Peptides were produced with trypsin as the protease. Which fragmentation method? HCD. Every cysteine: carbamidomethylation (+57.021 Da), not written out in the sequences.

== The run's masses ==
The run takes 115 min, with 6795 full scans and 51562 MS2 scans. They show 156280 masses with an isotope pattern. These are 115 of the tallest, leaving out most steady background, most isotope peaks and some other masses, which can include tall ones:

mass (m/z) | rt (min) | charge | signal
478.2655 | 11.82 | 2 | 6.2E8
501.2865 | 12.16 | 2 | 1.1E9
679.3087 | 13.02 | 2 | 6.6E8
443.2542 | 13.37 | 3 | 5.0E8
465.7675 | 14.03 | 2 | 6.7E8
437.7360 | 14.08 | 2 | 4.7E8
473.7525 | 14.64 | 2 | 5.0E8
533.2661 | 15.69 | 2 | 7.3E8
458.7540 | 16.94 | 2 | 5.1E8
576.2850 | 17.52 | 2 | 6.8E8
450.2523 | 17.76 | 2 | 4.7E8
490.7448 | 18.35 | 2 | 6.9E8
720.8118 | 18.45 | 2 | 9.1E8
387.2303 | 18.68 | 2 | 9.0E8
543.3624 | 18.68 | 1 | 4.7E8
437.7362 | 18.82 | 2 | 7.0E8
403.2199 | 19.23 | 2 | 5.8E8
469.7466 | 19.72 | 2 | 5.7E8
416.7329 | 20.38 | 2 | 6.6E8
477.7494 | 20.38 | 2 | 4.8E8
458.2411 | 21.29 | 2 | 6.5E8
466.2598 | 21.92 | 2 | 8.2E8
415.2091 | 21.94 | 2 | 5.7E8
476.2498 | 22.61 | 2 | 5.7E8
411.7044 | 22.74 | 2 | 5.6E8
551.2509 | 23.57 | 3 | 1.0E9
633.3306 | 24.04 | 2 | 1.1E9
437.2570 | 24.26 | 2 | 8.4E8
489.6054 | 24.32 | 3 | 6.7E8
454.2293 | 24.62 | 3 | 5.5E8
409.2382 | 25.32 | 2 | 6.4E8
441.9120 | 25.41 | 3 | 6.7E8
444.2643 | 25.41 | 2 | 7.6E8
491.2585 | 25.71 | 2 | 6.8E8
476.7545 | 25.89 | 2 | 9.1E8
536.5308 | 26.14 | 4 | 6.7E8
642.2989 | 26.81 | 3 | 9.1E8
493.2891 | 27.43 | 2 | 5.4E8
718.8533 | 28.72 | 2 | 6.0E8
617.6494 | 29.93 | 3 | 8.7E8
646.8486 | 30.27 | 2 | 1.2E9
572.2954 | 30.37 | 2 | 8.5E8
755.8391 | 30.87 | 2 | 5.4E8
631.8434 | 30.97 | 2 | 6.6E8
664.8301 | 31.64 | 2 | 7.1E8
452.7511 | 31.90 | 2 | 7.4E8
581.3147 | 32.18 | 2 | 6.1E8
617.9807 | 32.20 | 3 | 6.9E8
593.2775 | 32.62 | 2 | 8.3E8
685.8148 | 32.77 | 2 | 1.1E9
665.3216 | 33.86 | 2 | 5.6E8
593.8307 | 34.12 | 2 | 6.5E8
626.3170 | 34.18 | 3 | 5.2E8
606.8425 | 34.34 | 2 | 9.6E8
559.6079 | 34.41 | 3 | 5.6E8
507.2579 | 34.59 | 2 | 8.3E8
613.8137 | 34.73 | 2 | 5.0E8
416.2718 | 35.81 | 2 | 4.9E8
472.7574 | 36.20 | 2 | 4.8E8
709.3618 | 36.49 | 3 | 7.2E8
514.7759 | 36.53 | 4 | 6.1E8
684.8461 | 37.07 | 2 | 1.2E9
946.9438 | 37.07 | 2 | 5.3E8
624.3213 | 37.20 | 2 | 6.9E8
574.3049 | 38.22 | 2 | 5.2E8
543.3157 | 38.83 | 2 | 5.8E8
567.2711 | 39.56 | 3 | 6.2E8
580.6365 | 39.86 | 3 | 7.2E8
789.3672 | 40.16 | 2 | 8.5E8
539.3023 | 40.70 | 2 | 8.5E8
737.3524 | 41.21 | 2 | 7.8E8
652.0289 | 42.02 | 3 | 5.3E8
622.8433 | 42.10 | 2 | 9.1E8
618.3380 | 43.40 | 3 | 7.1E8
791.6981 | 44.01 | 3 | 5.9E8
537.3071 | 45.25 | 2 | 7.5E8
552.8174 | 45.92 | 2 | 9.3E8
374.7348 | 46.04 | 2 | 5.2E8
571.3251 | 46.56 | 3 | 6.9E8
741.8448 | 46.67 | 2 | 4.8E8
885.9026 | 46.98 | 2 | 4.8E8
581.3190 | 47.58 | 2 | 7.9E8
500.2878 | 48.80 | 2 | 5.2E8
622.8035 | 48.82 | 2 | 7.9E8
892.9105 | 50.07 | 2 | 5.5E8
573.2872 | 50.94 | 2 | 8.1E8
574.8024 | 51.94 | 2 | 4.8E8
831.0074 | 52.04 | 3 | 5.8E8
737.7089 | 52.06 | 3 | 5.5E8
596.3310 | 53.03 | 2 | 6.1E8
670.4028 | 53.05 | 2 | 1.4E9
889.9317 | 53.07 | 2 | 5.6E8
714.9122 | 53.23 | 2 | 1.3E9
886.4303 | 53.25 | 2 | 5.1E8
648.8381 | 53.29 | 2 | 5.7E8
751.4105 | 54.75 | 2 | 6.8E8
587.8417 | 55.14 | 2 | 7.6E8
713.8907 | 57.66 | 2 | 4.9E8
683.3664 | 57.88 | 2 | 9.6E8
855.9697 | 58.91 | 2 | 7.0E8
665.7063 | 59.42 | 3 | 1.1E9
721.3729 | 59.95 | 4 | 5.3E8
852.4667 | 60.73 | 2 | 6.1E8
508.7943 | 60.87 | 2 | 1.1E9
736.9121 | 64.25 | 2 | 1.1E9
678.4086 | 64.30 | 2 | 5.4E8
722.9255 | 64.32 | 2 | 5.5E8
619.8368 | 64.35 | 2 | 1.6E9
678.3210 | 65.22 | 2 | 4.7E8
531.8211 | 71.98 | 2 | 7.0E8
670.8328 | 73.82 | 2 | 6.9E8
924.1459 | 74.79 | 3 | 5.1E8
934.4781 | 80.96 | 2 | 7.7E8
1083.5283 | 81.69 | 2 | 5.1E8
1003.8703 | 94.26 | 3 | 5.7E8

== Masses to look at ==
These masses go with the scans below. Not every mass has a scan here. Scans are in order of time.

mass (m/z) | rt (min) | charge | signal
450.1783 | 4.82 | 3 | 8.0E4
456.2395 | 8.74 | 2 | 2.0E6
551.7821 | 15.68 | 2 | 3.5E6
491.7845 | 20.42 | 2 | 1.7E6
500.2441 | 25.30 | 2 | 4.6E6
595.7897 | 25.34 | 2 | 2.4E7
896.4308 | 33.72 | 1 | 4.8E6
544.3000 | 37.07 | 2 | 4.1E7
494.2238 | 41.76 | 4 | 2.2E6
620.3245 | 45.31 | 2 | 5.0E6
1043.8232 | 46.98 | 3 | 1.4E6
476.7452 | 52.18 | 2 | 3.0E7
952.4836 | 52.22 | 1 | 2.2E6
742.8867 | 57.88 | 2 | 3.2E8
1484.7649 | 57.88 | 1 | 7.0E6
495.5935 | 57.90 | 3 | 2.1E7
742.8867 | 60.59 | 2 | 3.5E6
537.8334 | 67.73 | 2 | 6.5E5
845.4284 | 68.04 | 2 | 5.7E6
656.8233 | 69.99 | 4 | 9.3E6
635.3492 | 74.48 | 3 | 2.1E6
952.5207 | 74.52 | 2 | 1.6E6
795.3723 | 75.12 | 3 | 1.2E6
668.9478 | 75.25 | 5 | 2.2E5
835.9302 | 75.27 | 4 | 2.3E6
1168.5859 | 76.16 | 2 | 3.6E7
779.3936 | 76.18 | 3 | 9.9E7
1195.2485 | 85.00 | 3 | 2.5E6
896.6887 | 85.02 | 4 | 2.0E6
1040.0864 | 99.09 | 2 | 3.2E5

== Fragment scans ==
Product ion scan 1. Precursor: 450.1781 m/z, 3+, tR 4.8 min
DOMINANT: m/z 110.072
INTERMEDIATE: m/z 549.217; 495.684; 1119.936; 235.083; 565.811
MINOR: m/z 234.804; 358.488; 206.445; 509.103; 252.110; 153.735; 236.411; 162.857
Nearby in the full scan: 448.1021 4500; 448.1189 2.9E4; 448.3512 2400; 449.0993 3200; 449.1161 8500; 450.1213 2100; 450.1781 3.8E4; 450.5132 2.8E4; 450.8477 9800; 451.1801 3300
ID: NHGHHGHDDAHD (60%)
Ion assignments:
imm(H)	110.072
b2-NH3	235.083
b2	252.110
b9-NH3++	495.684
y10++	549.217

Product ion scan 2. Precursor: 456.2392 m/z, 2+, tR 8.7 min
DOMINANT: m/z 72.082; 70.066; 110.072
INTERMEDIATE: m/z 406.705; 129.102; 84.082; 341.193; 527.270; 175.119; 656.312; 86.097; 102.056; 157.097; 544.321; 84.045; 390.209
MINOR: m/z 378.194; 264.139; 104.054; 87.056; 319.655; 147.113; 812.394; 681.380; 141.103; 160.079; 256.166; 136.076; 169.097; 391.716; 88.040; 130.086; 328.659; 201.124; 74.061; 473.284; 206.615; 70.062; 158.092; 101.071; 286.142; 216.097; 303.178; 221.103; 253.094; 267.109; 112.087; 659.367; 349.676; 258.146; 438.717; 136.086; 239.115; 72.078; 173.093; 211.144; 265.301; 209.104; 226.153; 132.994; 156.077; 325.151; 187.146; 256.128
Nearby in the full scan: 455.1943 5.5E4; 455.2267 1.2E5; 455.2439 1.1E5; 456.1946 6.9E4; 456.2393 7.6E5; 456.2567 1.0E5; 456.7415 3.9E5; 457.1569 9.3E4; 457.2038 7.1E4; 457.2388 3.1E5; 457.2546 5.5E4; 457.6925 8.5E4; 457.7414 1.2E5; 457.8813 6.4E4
ID: VGVEHSQR (99%)
Ion assignments:
imm(V)	72.082
imm(E-H2O)	84.045
imm(Q)	101.071
imm(E)	102.056
imm(H)	110.072
imm(R-NH3)	112.087
a2	129.102
b2	157.097
y1-NH3	158.092
y1	175.119
internal-SQ	216.097
internal-EH-CO	239.115
b3	256.166
y4++	264.139
internal-EH	267.109
internal-GVE	286.142
y2	303.178
y5-H2O++	319.655
y5++	328.659
y6++	378.194
y3	390.209
y7++	406.705
y4	527.270
y5	656.312
y7	812.394

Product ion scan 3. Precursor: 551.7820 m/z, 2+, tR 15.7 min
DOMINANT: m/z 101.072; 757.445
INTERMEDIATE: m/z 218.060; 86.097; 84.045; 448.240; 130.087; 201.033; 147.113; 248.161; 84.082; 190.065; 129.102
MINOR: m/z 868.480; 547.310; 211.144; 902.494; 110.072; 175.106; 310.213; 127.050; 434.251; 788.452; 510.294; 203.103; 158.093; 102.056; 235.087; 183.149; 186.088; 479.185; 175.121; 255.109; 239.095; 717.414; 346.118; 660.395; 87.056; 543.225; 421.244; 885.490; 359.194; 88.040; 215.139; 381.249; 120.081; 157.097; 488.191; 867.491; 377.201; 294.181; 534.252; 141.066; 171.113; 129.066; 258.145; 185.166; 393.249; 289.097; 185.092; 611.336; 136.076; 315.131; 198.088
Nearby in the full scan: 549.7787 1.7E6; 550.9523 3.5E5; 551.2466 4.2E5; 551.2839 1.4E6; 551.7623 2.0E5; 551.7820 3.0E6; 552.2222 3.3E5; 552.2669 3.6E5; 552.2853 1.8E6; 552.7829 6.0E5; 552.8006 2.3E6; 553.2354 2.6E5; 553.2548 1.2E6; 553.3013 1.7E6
ID: GCQPLVAETK (99%)
Ion assignments:
imm(E-H2O)	84.045
imm(K-NH3)	84.082
imm(L/I)	86.097
imm(Q)	101.072
imm(E)	102.056
y1-H2O	129.102
y1-NH3	130.087
y1	147.113
a2	190.065
b2	218.060
y2	248.161
internal-PLV	310.213
b3	346.118
y3-H2O	359.194
y3	377.201
internal-PLVA	381.249
y8-H2O++	434.251
y4	448.240
internal-PLVAE	510.294
y5	547.310
internal-PLVAET	611.336
y6	660.395
y7	757.445
y8-H2O	867.491
y8-NH3	868.480

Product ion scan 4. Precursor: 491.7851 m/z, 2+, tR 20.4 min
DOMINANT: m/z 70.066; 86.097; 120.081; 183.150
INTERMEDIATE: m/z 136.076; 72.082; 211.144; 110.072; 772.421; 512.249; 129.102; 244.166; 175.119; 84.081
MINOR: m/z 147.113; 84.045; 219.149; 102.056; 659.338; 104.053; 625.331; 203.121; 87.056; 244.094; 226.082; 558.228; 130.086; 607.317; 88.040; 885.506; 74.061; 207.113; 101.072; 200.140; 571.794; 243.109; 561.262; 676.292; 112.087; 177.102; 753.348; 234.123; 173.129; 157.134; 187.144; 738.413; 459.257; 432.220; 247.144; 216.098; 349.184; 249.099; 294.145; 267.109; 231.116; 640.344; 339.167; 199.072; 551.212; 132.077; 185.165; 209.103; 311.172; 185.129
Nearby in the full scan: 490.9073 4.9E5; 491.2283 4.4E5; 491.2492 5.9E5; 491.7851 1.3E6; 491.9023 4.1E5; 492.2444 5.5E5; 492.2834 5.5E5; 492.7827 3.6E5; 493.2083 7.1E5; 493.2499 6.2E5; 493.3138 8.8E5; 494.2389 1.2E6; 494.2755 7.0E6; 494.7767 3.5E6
ID: PLLAENTPK (99%)
Ion assignments:
imm(P)	70.066
imm(T)	74.061
imm(E-H2O)	84.045
imm(K-NH3)	84.081
imm(L/I)	86.097
imm(N)	87.056
imm(E)	102.056
y1-H2O	129.102
y1-NH3	130.086
y1	147.113
internal-LA-CO	157.134
a2	183.150
internal-LA	185.129
b2	211.144
internal-NT	216.098
internal-EN-H2O	226.082
internal-EN	244.094
y2	244.166
y4	459.257
y6	659.338
y7	772.421
y8	885.506

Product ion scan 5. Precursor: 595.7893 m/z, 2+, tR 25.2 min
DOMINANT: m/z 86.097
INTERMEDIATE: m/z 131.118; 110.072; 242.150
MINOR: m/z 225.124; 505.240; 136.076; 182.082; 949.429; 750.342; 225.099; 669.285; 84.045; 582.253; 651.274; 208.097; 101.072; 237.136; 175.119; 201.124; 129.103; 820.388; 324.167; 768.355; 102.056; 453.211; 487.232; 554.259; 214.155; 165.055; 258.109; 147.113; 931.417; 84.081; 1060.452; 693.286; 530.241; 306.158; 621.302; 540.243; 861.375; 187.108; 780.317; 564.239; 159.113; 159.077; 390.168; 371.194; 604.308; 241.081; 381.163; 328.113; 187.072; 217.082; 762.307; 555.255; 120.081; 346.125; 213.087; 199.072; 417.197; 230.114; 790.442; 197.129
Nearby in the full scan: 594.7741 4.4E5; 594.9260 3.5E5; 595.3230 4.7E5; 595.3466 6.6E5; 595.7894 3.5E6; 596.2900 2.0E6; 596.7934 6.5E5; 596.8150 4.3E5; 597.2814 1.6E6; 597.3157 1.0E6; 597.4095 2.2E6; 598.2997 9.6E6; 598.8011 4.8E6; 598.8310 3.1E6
ID: LQESEVHSVY (99%)
Ion assignments:
imm(E-H2O)	84.045
imm(L/I)	86.097
imm(Q)	101.072
imm(E)	102.056
imm(H)	110.072
imm(Y)	136.076
internal-SV-CO	159.113
y1	182.082
internal-SV	187.108
internal-ES-H2O	199.072
a2	214.155
internal-ES	217.082
internal-HS	225.099
b2-NH3	225.124
internal-QE-CO	230.114
internal-VH	237.136
b2	242.150
internal-QE	258.109
internal-VHS-H2O	306.158
internal-VHS	324.167
internal-ESE-H2O	328.113
internal-ESE	346.125
b3	371.194
internal-SEVH	453.211
y4-H2O	487.232
y4	505.240
y9-H2O++	530.241
y5	604.308
y7	820.388
y8-H2O	931.417
y8	949.429
y9-NH3	1060.452

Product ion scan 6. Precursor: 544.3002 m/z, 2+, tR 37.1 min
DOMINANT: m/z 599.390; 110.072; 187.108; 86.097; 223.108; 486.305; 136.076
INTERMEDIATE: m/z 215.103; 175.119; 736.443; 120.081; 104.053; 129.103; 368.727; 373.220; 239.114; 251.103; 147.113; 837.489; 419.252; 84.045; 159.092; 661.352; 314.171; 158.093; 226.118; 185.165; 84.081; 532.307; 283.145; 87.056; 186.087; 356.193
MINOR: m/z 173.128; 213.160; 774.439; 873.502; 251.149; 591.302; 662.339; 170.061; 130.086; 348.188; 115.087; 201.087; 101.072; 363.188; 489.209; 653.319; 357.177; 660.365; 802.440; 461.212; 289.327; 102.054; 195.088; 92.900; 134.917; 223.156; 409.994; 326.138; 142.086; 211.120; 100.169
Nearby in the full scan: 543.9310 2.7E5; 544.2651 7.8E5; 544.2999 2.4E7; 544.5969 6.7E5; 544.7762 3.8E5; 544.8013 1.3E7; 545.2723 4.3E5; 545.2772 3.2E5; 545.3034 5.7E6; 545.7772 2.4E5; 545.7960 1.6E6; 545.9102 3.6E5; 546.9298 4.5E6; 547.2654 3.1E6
ID: DVVIEAISNK (90%)
Ion assignments:
imm(E-H2O)	84.045
imm(K-NH3)	84.081
imm(L/I)	86.097
imm(N)	87.056
imm(E)	102.054
y1-H2O	129.103
y1-NH3	130.086
y1	147.113
a2	187.108
b2	215.103
b3	314.171
y3	348.188
y5	532.307
y6	661.352
y7	774.439
y8	873.502

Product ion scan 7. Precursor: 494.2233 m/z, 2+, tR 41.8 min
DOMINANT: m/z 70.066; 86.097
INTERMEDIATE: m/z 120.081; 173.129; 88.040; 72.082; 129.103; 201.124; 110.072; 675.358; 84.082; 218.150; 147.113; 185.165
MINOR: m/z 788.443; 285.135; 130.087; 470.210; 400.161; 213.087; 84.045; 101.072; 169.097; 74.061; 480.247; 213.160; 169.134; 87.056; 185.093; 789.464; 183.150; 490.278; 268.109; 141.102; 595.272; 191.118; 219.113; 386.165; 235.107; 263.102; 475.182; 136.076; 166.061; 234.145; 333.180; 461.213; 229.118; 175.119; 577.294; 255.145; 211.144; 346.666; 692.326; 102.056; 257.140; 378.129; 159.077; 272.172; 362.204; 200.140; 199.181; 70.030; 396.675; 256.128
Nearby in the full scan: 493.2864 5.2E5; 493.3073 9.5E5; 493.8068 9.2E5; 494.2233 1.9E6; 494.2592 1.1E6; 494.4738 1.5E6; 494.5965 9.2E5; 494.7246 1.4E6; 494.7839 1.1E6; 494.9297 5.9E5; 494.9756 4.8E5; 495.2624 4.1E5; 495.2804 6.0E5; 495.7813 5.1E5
ID: none found

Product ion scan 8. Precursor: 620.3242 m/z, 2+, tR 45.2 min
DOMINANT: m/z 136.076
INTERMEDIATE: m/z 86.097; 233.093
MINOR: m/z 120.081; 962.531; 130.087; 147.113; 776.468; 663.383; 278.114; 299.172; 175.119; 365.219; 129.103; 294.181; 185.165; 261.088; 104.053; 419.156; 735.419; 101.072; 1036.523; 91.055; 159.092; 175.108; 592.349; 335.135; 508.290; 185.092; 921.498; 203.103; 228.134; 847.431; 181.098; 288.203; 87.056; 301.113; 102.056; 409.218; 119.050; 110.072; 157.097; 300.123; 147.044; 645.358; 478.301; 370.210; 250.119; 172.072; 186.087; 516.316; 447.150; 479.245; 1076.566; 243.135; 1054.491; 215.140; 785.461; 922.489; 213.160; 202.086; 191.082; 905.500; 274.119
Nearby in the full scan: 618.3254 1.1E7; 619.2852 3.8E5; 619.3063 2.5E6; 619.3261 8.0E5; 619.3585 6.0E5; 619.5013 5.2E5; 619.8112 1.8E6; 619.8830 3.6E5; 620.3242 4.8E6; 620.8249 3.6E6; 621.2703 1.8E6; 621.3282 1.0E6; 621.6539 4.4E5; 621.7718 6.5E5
ID: YNGELANIAFK (99%)
Ion assignments:
imm(L/I)	86.097
imm(N)	87.056
imm(E)	102.056
imm(F)	120.081
y1-H2O	129.103
y1-NH3	130.087
imm(Y)	136.076
y1	147.113
internal-NG	172.072
internal-AN	186.087
internal-EL-CO	215.140
internal-NI	228.134
internal-EL	243.135
a2	250.119
b2-NH3	261.088
b2	278.114
y2	294.181
internal-LAN	299.172
internal-NGE	301.113
b3	335.135
y3	365.219
internal-ANIA	370.210
b4-NH3	447.150
y4	478.301
y5	592.349
y6	663.383
y7	776.468
y8	905.500
y9	962.531
y10	1076.566

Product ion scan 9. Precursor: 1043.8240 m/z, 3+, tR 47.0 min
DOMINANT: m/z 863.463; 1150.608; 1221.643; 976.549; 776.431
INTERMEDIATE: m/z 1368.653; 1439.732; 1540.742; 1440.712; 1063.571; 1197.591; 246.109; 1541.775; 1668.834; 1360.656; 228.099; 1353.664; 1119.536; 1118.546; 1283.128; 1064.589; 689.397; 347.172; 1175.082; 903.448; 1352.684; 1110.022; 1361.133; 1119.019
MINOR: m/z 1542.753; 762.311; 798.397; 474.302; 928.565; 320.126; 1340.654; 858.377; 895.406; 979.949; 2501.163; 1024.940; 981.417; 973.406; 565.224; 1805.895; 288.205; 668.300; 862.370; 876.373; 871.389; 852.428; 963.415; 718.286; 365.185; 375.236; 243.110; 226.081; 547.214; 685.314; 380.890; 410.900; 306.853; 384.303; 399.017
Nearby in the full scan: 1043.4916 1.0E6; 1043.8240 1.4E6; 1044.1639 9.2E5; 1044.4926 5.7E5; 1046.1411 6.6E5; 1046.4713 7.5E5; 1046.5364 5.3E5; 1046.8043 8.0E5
ID: TGSFGDNTLNNTTHQTSMASSLSSTNVSLR picked at isotope +1 (95%)
Ion assignments:
b3-H2O	228.099
b3	246.109
y2	288.205
internal-FGD	320.126
y3	375.236
y4	474.302
b6-H2O	547.214
b6	565.224
y6	689.397
b8-H2O	762.311
y7	776.431
y8	863.463
b9-NH3	876.373
y17++	903.448
y9	976.549
b19-NH3++	981.417
b20-NH3++	1024.940
y10	1063.571
y21-NH3++	1110.022
y21++	1118.546
y11	1150.608
y22++	1175.082
y12	1221.643
y13	1352.684
y26++	1368.653
y14	1439.732
y16	1668.834
y17	1805.895

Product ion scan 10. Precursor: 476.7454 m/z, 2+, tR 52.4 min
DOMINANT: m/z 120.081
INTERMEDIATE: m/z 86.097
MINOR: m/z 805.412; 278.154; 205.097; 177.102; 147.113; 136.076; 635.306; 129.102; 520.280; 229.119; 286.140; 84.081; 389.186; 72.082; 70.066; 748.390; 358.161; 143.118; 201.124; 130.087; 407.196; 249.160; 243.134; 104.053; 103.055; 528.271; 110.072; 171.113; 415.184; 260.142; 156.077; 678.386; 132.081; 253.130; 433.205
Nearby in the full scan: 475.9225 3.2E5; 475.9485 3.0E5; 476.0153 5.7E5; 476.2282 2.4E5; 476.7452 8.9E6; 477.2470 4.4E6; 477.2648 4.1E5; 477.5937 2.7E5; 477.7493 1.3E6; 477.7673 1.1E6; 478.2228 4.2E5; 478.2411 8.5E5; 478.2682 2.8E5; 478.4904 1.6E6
ID: FGLDLEMK (99%)
Ion assignments:
imm(K-NH3)	84.081
imm(L/I)	86.097
imm(M)	104.053
imm(F)	120.081
y1-H2O	129.102
y1-NH3	130.087
internal-GL-CO	143.118
y1	147.113
internal-GL	171.113
a2	177.102
internal-LD-CO	201.124
b2	205.097
internal-LD	229.119
internal-LE	243.134
y2-H2O	260.142
y2	278.154
internal-GLD	286.140
internal-DLE	358.161
y3-H2O	389.186
y3	407.196
b4	433.205
y4	520.280
y5	635.306
y6	748.390
y7	805.412

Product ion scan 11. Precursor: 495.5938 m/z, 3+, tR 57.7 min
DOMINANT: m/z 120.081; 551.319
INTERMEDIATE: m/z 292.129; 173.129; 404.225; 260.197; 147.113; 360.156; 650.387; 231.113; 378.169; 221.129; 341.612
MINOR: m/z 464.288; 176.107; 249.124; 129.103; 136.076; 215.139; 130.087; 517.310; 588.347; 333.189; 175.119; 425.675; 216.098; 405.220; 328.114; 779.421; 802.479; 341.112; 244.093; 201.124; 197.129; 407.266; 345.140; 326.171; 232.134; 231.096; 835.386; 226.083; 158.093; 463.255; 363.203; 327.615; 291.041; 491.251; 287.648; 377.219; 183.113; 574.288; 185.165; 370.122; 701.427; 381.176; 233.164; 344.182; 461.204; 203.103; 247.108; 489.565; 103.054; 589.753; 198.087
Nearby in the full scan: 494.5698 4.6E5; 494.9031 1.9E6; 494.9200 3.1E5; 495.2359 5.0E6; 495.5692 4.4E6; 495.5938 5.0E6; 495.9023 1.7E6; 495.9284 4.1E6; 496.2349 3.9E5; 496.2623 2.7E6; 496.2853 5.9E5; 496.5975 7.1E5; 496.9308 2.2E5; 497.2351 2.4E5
ID: FTEITNEVSGFIK (99%)
Ion assignments:
imm(F)	120.081
y1-H2O	129.103
y1-NH3	130.087
y1	147.113
internal-IT-H2O	197.129
internal-TN-H2O	198.087
internal-TE-CO	203.103
internal-IT	215.139
internal-TN	216.098
a2	221.129
internal-NE-H2O	226.083
internal-TE	231.096
b2-H2O	231.113
internal-NE	244.093
b2	249.124
y2	260.197
internal-SGF	292.129
internal-TEI-H2O	326.171
internal-TEI	344.182
internal-TNE	345.140
b3-H2O	360.156
b3	378.169
y3	407.266
a4	463.255
y4	464.288
b4	491.251
y5	551.319
b5-H2O	574.288
y6	650.387
b7	835.386

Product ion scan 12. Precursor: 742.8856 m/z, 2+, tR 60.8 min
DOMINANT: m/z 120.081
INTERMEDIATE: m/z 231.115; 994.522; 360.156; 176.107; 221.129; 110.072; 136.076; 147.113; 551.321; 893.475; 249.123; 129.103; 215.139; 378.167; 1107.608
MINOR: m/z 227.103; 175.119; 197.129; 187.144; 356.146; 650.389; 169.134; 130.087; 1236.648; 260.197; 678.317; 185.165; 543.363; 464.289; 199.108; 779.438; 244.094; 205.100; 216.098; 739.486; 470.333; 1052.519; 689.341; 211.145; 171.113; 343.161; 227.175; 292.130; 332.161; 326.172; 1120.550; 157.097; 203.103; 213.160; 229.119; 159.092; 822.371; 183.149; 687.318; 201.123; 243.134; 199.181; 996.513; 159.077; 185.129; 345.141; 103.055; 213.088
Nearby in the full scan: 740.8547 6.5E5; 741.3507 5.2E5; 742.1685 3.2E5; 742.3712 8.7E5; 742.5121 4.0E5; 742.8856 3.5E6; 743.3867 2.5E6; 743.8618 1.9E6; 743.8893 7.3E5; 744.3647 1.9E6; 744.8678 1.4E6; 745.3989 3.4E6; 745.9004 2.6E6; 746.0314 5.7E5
The same neutral mass as scan 11, in a different charge state, but 3 min later. Recurring here: that scan's b2, b3, y1, y2, y4, y5 and y6.
ID: FTEITNEVSGFIK (99%)
Ion assignments:
imm(F)	120.081
y1-H2O	129.103
y1-NH3	130.087
y1	147.113
internal-IT-CO	187.144
internal-IT-H2O	197.129
internal-EV-CO	201.123
internal-IT	215.139
internal-TN	216.098
a2	221.129
internal-EV	229.119
b2-H2O	231.115
internal-EI	243.134
internal-NE	244.094
b2	249.123
y2	260.197
internal-SGF	292.130
internal-NEV	343.161
internal-TNE	345.141
b3-H2O	360.156
b3	378.167
y4	464.289
y5	551.321
y6	650.389
y7	779.438
y8	893.475
y9	994.522
y10	1107.608
y11	1236.648

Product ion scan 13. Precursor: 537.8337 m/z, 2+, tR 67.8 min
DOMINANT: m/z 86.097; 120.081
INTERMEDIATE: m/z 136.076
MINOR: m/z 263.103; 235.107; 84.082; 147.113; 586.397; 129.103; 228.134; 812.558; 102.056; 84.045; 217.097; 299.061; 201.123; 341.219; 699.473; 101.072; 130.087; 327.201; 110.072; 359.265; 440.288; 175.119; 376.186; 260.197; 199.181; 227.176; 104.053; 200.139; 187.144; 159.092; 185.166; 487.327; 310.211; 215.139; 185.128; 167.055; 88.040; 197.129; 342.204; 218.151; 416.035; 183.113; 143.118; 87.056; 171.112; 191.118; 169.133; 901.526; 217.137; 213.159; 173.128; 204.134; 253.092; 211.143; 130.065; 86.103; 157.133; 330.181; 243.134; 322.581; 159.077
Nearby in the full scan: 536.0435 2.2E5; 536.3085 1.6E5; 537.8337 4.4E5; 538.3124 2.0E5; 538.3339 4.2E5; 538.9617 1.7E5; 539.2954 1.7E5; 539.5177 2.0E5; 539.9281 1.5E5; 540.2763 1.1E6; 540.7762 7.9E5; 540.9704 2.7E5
ID: FDLLVQVLK (99%)
Ion assignments:
imm(Q-NH3)	84.045
imm(K-NH3)	84.082
imm(L/I)	86.097
imm(D)	88.040
imm(Q)	101.072
imm(F)	120.081
y1-H2O	129.103
y1-NH3	130.087
y1	147.113
internal-LV-CO	185.166
internal-LL-CO	199.181
internal-VQ-CO	200.139
internal-LV	213.159
internal-LL	227.176
internal-VQ	228.134
a2	235.107
y2	260.197
b2	263.103
internal-VQV	327.201
internal-LVQ	341.219
internal-DLL	342.204
y3	359.265
b3	376.186
internal-LVQV	440.288
y4	487.327
y5	586.397
y6	699.473
y7	812.558

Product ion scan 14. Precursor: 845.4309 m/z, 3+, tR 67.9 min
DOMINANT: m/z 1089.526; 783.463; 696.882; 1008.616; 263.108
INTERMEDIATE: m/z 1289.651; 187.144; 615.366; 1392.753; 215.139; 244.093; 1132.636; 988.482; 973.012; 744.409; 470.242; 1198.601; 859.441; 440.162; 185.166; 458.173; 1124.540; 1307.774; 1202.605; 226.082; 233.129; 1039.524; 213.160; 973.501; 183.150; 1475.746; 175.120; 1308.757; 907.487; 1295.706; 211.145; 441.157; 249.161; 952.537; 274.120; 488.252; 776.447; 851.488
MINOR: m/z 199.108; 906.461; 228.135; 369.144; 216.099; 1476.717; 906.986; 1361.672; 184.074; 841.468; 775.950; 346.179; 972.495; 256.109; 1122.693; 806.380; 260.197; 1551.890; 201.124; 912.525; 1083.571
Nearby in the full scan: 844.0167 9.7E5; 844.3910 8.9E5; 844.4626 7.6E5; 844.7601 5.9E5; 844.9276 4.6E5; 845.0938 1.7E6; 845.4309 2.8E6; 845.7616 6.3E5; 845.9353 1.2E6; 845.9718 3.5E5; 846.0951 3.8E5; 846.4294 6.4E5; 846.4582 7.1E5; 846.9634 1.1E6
ID: ENMTIMMMGSVGEIPKPPTVLEK picked at isotope +2 (90%)
Ion assignments:
a2	216.099
b2-H2O	226.082
b2	244.093
b4-H2O	458.173
y15++	775.950
y15++ isotope	776.447
y7	783.463
y16++	841.468
y17++	906.986
y17++ isotope	907.487
y18++	972.495
y9	1008.616
y12	1307.774

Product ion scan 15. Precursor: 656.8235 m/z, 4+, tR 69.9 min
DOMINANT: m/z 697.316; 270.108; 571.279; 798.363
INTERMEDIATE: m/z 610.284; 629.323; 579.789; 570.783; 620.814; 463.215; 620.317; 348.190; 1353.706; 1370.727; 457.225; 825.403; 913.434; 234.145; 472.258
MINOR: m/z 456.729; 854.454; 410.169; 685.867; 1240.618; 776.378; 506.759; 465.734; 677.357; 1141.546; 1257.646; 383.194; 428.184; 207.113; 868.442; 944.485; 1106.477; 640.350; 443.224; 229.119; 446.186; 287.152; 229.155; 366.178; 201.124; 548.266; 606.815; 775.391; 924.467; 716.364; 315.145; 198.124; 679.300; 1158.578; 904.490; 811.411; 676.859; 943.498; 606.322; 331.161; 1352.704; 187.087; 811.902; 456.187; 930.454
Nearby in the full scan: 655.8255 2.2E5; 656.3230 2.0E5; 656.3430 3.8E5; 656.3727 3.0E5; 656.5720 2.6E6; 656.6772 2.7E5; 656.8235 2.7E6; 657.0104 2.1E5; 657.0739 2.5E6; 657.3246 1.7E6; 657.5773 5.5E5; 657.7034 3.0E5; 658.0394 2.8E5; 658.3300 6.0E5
ID: unknown

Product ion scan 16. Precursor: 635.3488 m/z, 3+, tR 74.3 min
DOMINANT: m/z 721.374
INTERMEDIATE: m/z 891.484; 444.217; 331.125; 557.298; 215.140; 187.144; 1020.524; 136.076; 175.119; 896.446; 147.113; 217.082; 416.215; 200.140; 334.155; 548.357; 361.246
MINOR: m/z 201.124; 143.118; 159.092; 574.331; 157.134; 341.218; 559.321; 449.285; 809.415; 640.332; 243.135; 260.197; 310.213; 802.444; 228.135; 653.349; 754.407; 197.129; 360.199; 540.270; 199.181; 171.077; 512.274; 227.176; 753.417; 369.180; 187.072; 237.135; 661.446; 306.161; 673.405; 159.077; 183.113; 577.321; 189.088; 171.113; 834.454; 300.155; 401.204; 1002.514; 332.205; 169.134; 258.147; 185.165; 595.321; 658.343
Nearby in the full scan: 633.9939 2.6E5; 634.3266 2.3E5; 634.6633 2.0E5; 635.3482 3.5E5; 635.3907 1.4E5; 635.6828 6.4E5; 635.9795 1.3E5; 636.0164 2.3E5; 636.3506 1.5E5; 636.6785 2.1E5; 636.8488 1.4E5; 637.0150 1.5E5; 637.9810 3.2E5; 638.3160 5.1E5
ID: TDNLIITLEGISGSETIK (98%)
Ion assignments:
internal-GI-CO	143.118
y1	147.113
internal-EG-CO	159.077
internal-GI	171.113
internal-IS-H2O	183.113
internal-EG	187.072
internal-IT-CO	187.144
a2	189.088
internal-IT-H2O	197.129
internal-LI-CO	199.181
internal-NL-CO	200.140
internal-IS	201.124
internal-IT	215.140
b2	217.082
internal-LI	227.176
internal-NL	228.135
y4-NH3++	237.135
internal-LE	243.135
internal-GIS	258.147
y2	260.197
internal-LEG	300.155
b3	331.125
internal-NLI	341.218
y3	361.246
internal-TLEG	401.204
b5-NH3	540.270
b5	557.298
y5	577.321
b6-NH3	653.349
y7	721.374
b7-H2O	753.417
b7-NH3	754.407
y8	834.454
y9	891.484
y10-H2O	1002.514
y10	1020.524

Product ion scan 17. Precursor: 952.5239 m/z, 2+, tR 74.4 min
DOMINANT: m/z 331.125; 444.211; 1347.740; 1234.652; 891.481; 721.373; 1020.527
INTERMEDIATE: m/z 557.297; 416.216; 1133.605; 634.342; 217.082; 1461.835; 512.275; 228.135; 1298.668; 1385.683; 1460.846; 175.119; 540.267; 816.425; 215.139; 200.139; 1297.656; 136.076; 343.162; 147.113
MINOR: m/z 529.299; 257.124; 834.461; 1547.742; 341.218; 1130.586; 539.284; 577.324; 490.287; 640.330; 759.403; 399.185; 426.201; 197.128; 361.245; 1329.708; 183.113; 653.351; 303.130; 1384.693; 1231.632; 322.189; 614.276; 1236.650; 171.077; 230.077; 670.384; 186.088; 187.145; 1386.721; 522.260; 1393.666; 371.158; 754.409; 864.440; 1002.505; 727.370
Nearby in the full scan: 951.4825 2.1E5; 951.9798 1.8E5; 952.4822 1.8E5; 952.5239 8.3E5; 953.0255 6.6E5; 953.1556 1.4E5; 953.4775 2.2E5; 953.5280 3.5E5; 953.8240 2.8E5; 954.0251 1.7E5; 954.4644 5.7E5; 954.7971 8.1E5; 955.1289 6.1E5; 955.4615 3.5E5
Same neutral mass as scan 16, at another charge and at about the same time. The peaks in common include scan 16's b5, y1, y3, y5, y7, y8, y9 and y10.
ID: TDNLIITLEGISGSETIK (90%)
Ion assignments:
y1	147.113
internal-IT-CO	187.145
internal-IT-H2O	197.128
internal-NL-CO	200.139
internal-IT	215.139
b2	217.082
internal-NL	228.135
internal-DN	230.077
a3	303.130
b3	331.125
internal-NLI	341.218
internal-DNL	343.162
y3	361.245
a4	416.216
b4-H2O	426.201
b4	444.211
y4	490.287
a5	529.299
b5-H2O	539.284
b5-NH3	540.267
b5	557.297
y5	577.324
y6	634.342
b6-NH3	653.351
b6	670.384
y7	721.373
b7-NH3	754.409
y8	834.461
y9	891.481
y10-H2O	1002.505
y10	1020.527
y11	1133.605
y12	1234.652
y13	1347.740

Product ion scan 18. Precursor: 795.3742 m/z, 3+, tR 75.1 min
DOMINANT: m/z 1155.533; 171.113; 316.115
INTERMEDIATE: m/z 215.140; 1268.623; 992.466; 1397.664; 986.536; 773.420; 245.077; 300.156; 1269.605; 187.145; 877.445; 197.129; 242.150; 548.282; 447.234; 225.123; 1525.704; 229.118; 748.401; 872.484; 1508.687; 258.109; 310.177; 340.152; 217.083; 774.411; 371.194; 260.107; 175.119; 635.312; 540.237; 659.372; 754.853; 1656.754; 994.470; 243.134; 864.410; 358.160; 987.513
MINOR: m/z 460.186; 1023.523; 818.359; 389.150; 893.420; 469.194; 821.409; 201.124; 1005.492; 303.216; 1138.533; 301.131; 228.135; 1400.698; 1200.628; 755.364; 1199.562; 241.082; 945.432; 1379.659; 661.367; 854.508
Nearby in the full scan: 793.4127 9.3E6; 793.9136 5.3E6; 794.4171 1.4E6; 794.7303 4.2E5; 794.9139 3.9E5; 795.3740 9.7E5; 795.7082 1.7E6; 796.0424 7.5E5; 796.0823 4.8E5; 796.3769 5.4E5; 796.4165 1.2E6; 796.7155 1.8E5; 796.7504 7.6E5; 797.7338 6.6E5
ID: GIELDEAMQEIYDESLTHYK (99%)
Ion assignments:
b2	171.113
b3	300.156
y2	310.177
internal-DEA	316.115
internal-ELD-H2O	340.152
internal-ELD	358.160
internal-MQE	389.150
y3	447.234
internal-EAMQ	460.186
y4	548.282
y5	661.367
y6	748.401
y12-NH3++	754.853
y14++	864.410
y7	877.445
y8	992.466
y9	1155.533
y10	1268.623
y11-H2O	1379.659
y11	1397.664
y12-NH3	1508.687
y12	1525.704
y13	1656.754
Probably co-isolated: LQESEVHSIYTLNVNGQEVVK/3 at m/z 796.08, with b2 242.150, b3 371.194, y6 659.372, y7 773.420, y8 872.484

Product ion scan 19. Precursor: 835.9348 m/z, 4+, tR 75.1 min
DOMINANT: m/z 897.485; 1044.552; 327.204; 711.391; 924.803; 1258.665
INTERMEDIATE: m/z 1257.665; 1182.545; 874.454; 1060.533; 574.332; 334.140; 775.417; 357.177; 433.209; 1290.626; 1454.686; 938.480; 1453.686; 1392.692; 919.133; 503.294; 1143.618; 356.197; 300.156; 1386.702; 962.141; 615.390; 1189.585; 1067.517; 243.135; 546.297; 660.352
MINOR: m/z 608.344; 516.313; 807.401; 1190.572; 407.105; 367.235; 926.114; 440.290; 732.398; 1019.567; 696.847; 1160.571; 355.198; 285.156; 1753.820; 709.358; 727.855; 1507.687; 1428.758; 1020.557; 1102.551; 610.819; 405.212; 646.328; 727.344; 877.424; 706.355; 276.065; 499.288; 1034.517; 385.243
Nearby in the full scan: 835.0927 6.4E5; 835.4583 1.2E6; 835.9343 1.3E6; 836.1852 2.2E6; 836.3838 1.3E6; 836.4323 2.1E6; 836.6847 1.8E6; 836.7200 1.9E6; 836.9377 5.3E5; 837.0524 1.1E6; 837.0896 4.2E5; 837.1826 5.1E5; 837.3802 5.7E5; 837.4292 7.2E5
ID: IVNLEPGTVVDHTIVSNVYTEWYHASAVAR (90%)
Ion assignments:
b3	327.204
internal-PGTV	355.198
y7++	356.197
internal-NLE	357.177
b4	440.290
y5	503.294
y6	574.332
y7	711.391
y12++	727.344
y8	874.454
y15++	877.424
y25+++	924.803
y9	1060.533
y19++	1102.551
y10	1189.585
b12-NH3	1257.665
b12-NH3 isotope	1258.665
y11	1290.626
y25++	1386.702
y12	1453.686
y12 isotope	1454.686
y15	1753.820

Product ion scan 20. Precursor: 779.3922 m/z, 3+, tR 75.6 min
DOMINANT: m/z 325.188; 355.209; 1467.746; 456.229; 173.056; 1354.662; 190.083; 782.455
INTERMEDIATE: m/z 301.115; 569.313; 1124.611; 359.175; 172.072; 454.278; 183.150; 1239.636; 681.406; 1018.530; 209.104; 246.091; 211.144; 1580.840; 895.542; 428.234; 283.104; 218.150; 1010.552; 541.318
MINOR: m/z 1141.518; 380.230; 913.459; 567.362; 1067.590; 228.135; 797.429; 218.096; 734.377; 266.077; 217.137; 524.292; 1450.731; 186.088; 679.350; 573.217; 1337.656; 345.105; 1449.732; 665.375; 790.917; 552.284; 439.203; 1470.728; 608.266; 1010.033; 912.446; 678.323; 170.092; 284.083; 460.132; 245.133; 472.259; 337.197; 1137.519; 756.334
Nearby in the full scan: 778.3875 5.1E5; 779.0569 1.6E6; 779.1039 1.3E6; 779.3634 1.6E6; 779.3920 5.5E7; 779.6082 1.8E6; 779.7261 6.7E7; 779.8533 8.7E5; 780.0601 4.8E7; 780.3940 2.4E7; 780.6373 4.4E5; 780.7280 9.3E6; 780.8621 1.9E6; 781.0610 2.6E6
ID: DGQPLNMILDDGGDLTNLVHAK (99%)
Ion assignments:
b2	173.056
internal-PL-CO	183.150
internal-GQ	186.088
internal-HA	209.104
internal-PL	211.144
internal-MI-CO	217.137
internal-NM-CO	218.096
y2	218.150
internal-LN	228.135
internal-MI	245.133
internal-NM	246.091
b3-H2O	283.104
b3	301.115
internal-PLN	325.188
y3-H2O	337.197
internal-DDGG	345.105
y3	355.209
internal-LNM	359.175
y4	454.278
internal-PLNM	456.229
internal-LNMI	472.259
y5	567.362
internal-PLNMI	569.313
b6-NH3	608.266
y6	681.406
y14++	734.377
b7	756.334
y7	782.455
y15++	790.917
y8	895.542
y17++	913.459
y19++	1018.530
y10	1067.590
y11	1124.611
y12	1239.636
y13	1354.662
y14-H2O	1449.732
y14-NH3	1450.731
y14	1467.746
y15	1580.840

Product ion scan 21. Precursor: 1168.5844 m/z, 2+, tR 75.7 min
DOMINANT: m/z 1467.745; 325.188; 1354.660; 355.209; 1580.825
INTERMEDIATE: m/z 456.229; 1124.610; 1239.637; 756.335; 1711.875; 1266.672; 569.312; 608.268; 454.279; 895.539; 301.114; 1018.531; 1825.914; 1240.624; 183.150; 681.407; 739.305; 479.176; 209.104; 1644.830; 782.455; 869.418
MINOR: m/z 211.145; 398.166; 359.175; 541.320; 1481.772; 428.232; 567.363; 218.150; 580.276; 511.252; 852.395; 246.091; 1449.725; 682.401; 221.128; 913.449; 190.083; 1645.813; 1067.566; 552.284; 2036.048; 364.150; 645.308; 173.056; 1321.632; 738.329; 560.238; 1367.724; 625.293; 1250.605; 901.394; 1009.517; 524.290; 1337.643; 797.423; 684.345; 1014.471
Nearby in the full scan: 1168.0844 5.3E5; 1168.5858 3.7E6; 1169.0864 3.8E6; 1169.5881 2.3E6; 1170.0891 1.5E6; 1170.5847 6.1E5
Same neutral mass as scan 20, in a different charge state and at about the same time. Shared peaks include scan 20's y8, y11, y12, y13, y14, y15, y17++ and y19++.
ID: DGQPLNMILDDGGDLTNLVHAK (99%)
Ion assignments:
b2	173.056
internal-PL-CO	183.150
internal-HA	209.104
internal-PL	211.145
y2	218.150
internal-NM	246.091
b3	301.114
internal-PLN	325.188
y3	355.209
internal-LNM	359.175
b4	398.166
y4	454.279
internal-PLNM	456.229
b5	511.252
y5	567.363
internal-PLNMI	569.312
b6-NH3	608.268
b6	625.293
y6	681.407
internal-PLNMIL	682.401
b7-H2O	738.329
b7-NH3	739.305
b7	756.335
y7	782.455
b8-NH3	852.395
b8	869.418
y8	895.539
y17++	913.449
y19-H2O++	1009.517
y19++	1018.531
y11	1124.610
y12	1239.637
y13-NH3	1337.643
y13	1354.660
y14-H2O	1449.725
y14	1467.745
y15	1580.825
y16	1711.875
y17	1825.914
y19	2036.048
Probably co-isolated: TFDDVLYNTPLTTCYSLIAK/2 at m/z 1168.08, with b3 364.150, b4 479.176, y11 1266.672, y12 1367.724, y13 1481.772, y14 1644.830

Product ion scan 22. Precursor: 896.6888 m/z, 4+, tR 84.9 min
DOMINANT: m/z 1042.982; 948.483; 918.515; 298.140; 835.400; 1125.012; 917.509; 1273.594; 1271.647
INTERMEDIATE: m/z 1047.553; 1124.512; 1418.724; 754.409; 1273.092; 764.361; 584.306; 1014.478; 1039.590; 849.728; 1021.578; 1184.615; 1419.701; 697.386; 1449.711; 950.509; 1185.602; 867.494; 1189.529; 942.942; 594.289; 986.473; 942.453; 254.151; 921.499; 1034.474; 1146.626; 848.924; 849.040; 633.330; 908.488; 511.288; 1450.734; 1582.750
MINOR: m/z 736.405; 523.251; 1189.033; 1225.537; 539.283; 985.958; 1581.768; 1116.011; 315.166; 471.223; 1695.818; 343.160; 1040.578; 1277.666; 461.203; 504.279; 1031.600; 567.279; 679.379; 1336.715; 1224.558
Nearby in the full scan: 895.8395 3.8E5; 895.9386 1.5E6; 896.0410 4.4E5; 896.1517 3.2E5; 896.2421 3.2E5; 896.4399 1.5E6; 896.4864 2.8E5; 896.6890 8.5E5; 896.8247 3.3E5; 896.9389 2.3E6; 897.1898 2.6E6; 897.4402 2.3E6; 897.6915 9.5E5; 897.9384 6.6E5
ID: LGDQGLLGITAPAEYGGSGMNYFSHVIAMEELSR (99%)
Ion assignments:
internal-PAE	298.140
internal-PAEY	461.203
b5	471.223
y4	504.279
b6-NH3	567.279
b6	584.306
y5	633.330
b7-H2O	679.379
b7	697.386
b8-H2O	736.405
b8	754.409
y6	764.361
y7	835.400
b9	867.494
y16++	942.453
y8	948.483
y17++	985.958
y18++	1014.478
b11-H2O	1021.578
y19-NH3++	1034.474
b11	1039.590
y19++	1042.982
y9	1047.553
y20-NH3++	1116.011
y20++	1124.512
y20++ isotope	1125.012
y10	1184.615
y21++	1189.033
y21++ isotope	1189.529
y22++	1224.558
y11	1271.647
y23++	1273.092
y23++ isotope	1273.594
b14	1336.715
y12	1418.724
y13	1581.768
y14	1695.818

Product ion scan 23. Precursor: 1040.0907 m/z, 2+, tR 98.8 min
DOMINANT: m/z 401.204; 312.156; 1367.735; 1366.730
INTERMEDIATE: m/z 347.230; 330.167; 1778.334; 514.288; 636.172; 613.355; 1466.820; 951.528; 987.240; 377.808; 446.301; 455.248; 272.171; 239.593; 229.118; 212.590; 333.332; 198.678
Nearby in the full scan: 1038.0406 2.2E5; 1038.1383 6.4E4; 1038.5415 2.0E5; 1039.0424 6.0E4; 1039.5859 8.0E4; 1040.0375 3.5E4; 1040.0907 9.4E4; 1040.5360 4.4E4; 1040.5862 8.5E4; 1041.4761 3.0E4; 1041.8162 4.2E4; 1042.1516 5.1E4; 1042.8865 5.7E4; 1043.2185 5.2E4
ID: no reliable match

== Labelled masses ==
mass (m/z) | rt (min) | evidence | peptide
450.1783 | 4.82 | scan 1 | NHGHHGHDDAHD (uncertain)
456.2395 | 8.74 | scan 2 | VGVEHSQR
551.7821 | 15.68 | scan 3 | GCQPLVAETK
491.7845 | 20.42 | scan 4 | PLLAENTPK
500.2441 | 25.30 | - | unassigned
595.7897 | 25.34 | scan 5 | LQESEVHSVY
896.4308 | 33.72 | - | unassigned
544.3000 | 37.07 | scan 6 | DVVIEAISNK
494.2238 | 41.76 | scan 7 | unassigned
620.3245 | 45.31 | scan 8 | YNGELANIAFK
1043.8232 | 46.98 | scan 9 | TGSFGDNTLNNTTHQTSMASSLSSTNVSLR picked at isotope +1
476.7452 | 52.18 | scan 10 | FGLDLEMK
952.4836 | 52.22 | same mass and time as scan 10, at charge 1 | FGLDLEMK
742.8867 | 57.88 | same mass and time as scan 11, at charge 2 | FTEITNEVSGFIK
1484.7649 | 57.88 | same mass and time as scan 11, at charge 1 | FTEITNEVSGFIK
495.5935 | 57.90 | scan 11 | FTEITNEVSGFIK
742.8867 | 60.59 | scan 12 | FTEITNEVSGFIK
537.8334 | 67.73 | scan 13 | FDLLVQVLK
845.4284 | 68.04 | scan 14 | ENMTIMMMGSVGEIPKPPTVLEK picked at isotope +2
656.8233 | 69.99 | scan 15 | unassigned
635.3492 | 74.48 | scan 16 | TDNLIITLEGISGSETIK
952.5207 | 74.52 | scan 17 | TDNLIITLEGISGSETIK
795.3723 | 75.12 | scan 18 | GIELDEAMQEIYDESLTHYK
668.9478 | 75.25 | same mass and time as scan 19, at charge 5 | IVNLEPGTVVDHTIVSNVYTEWYHASAVAR
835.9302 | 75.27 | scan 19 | IVNLEPGTVVDHTIVSNVYTEWYHASAVAR
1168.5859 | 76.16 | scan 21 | DGQPLNMILDDGGDLTNLVHAK
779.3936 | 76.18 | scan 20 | DGQPLNMILDDGGDLTNLVHAK
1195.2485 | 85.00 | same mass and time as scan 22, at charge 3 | LGDQGLLGITAPAEYGGSGMNYFSHVIAMEELSR
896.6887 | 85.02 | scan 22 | LGDQGLLGITAPAEYGGSGMNYFSHVIAMEELSR
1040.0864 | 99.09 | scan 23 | unassigned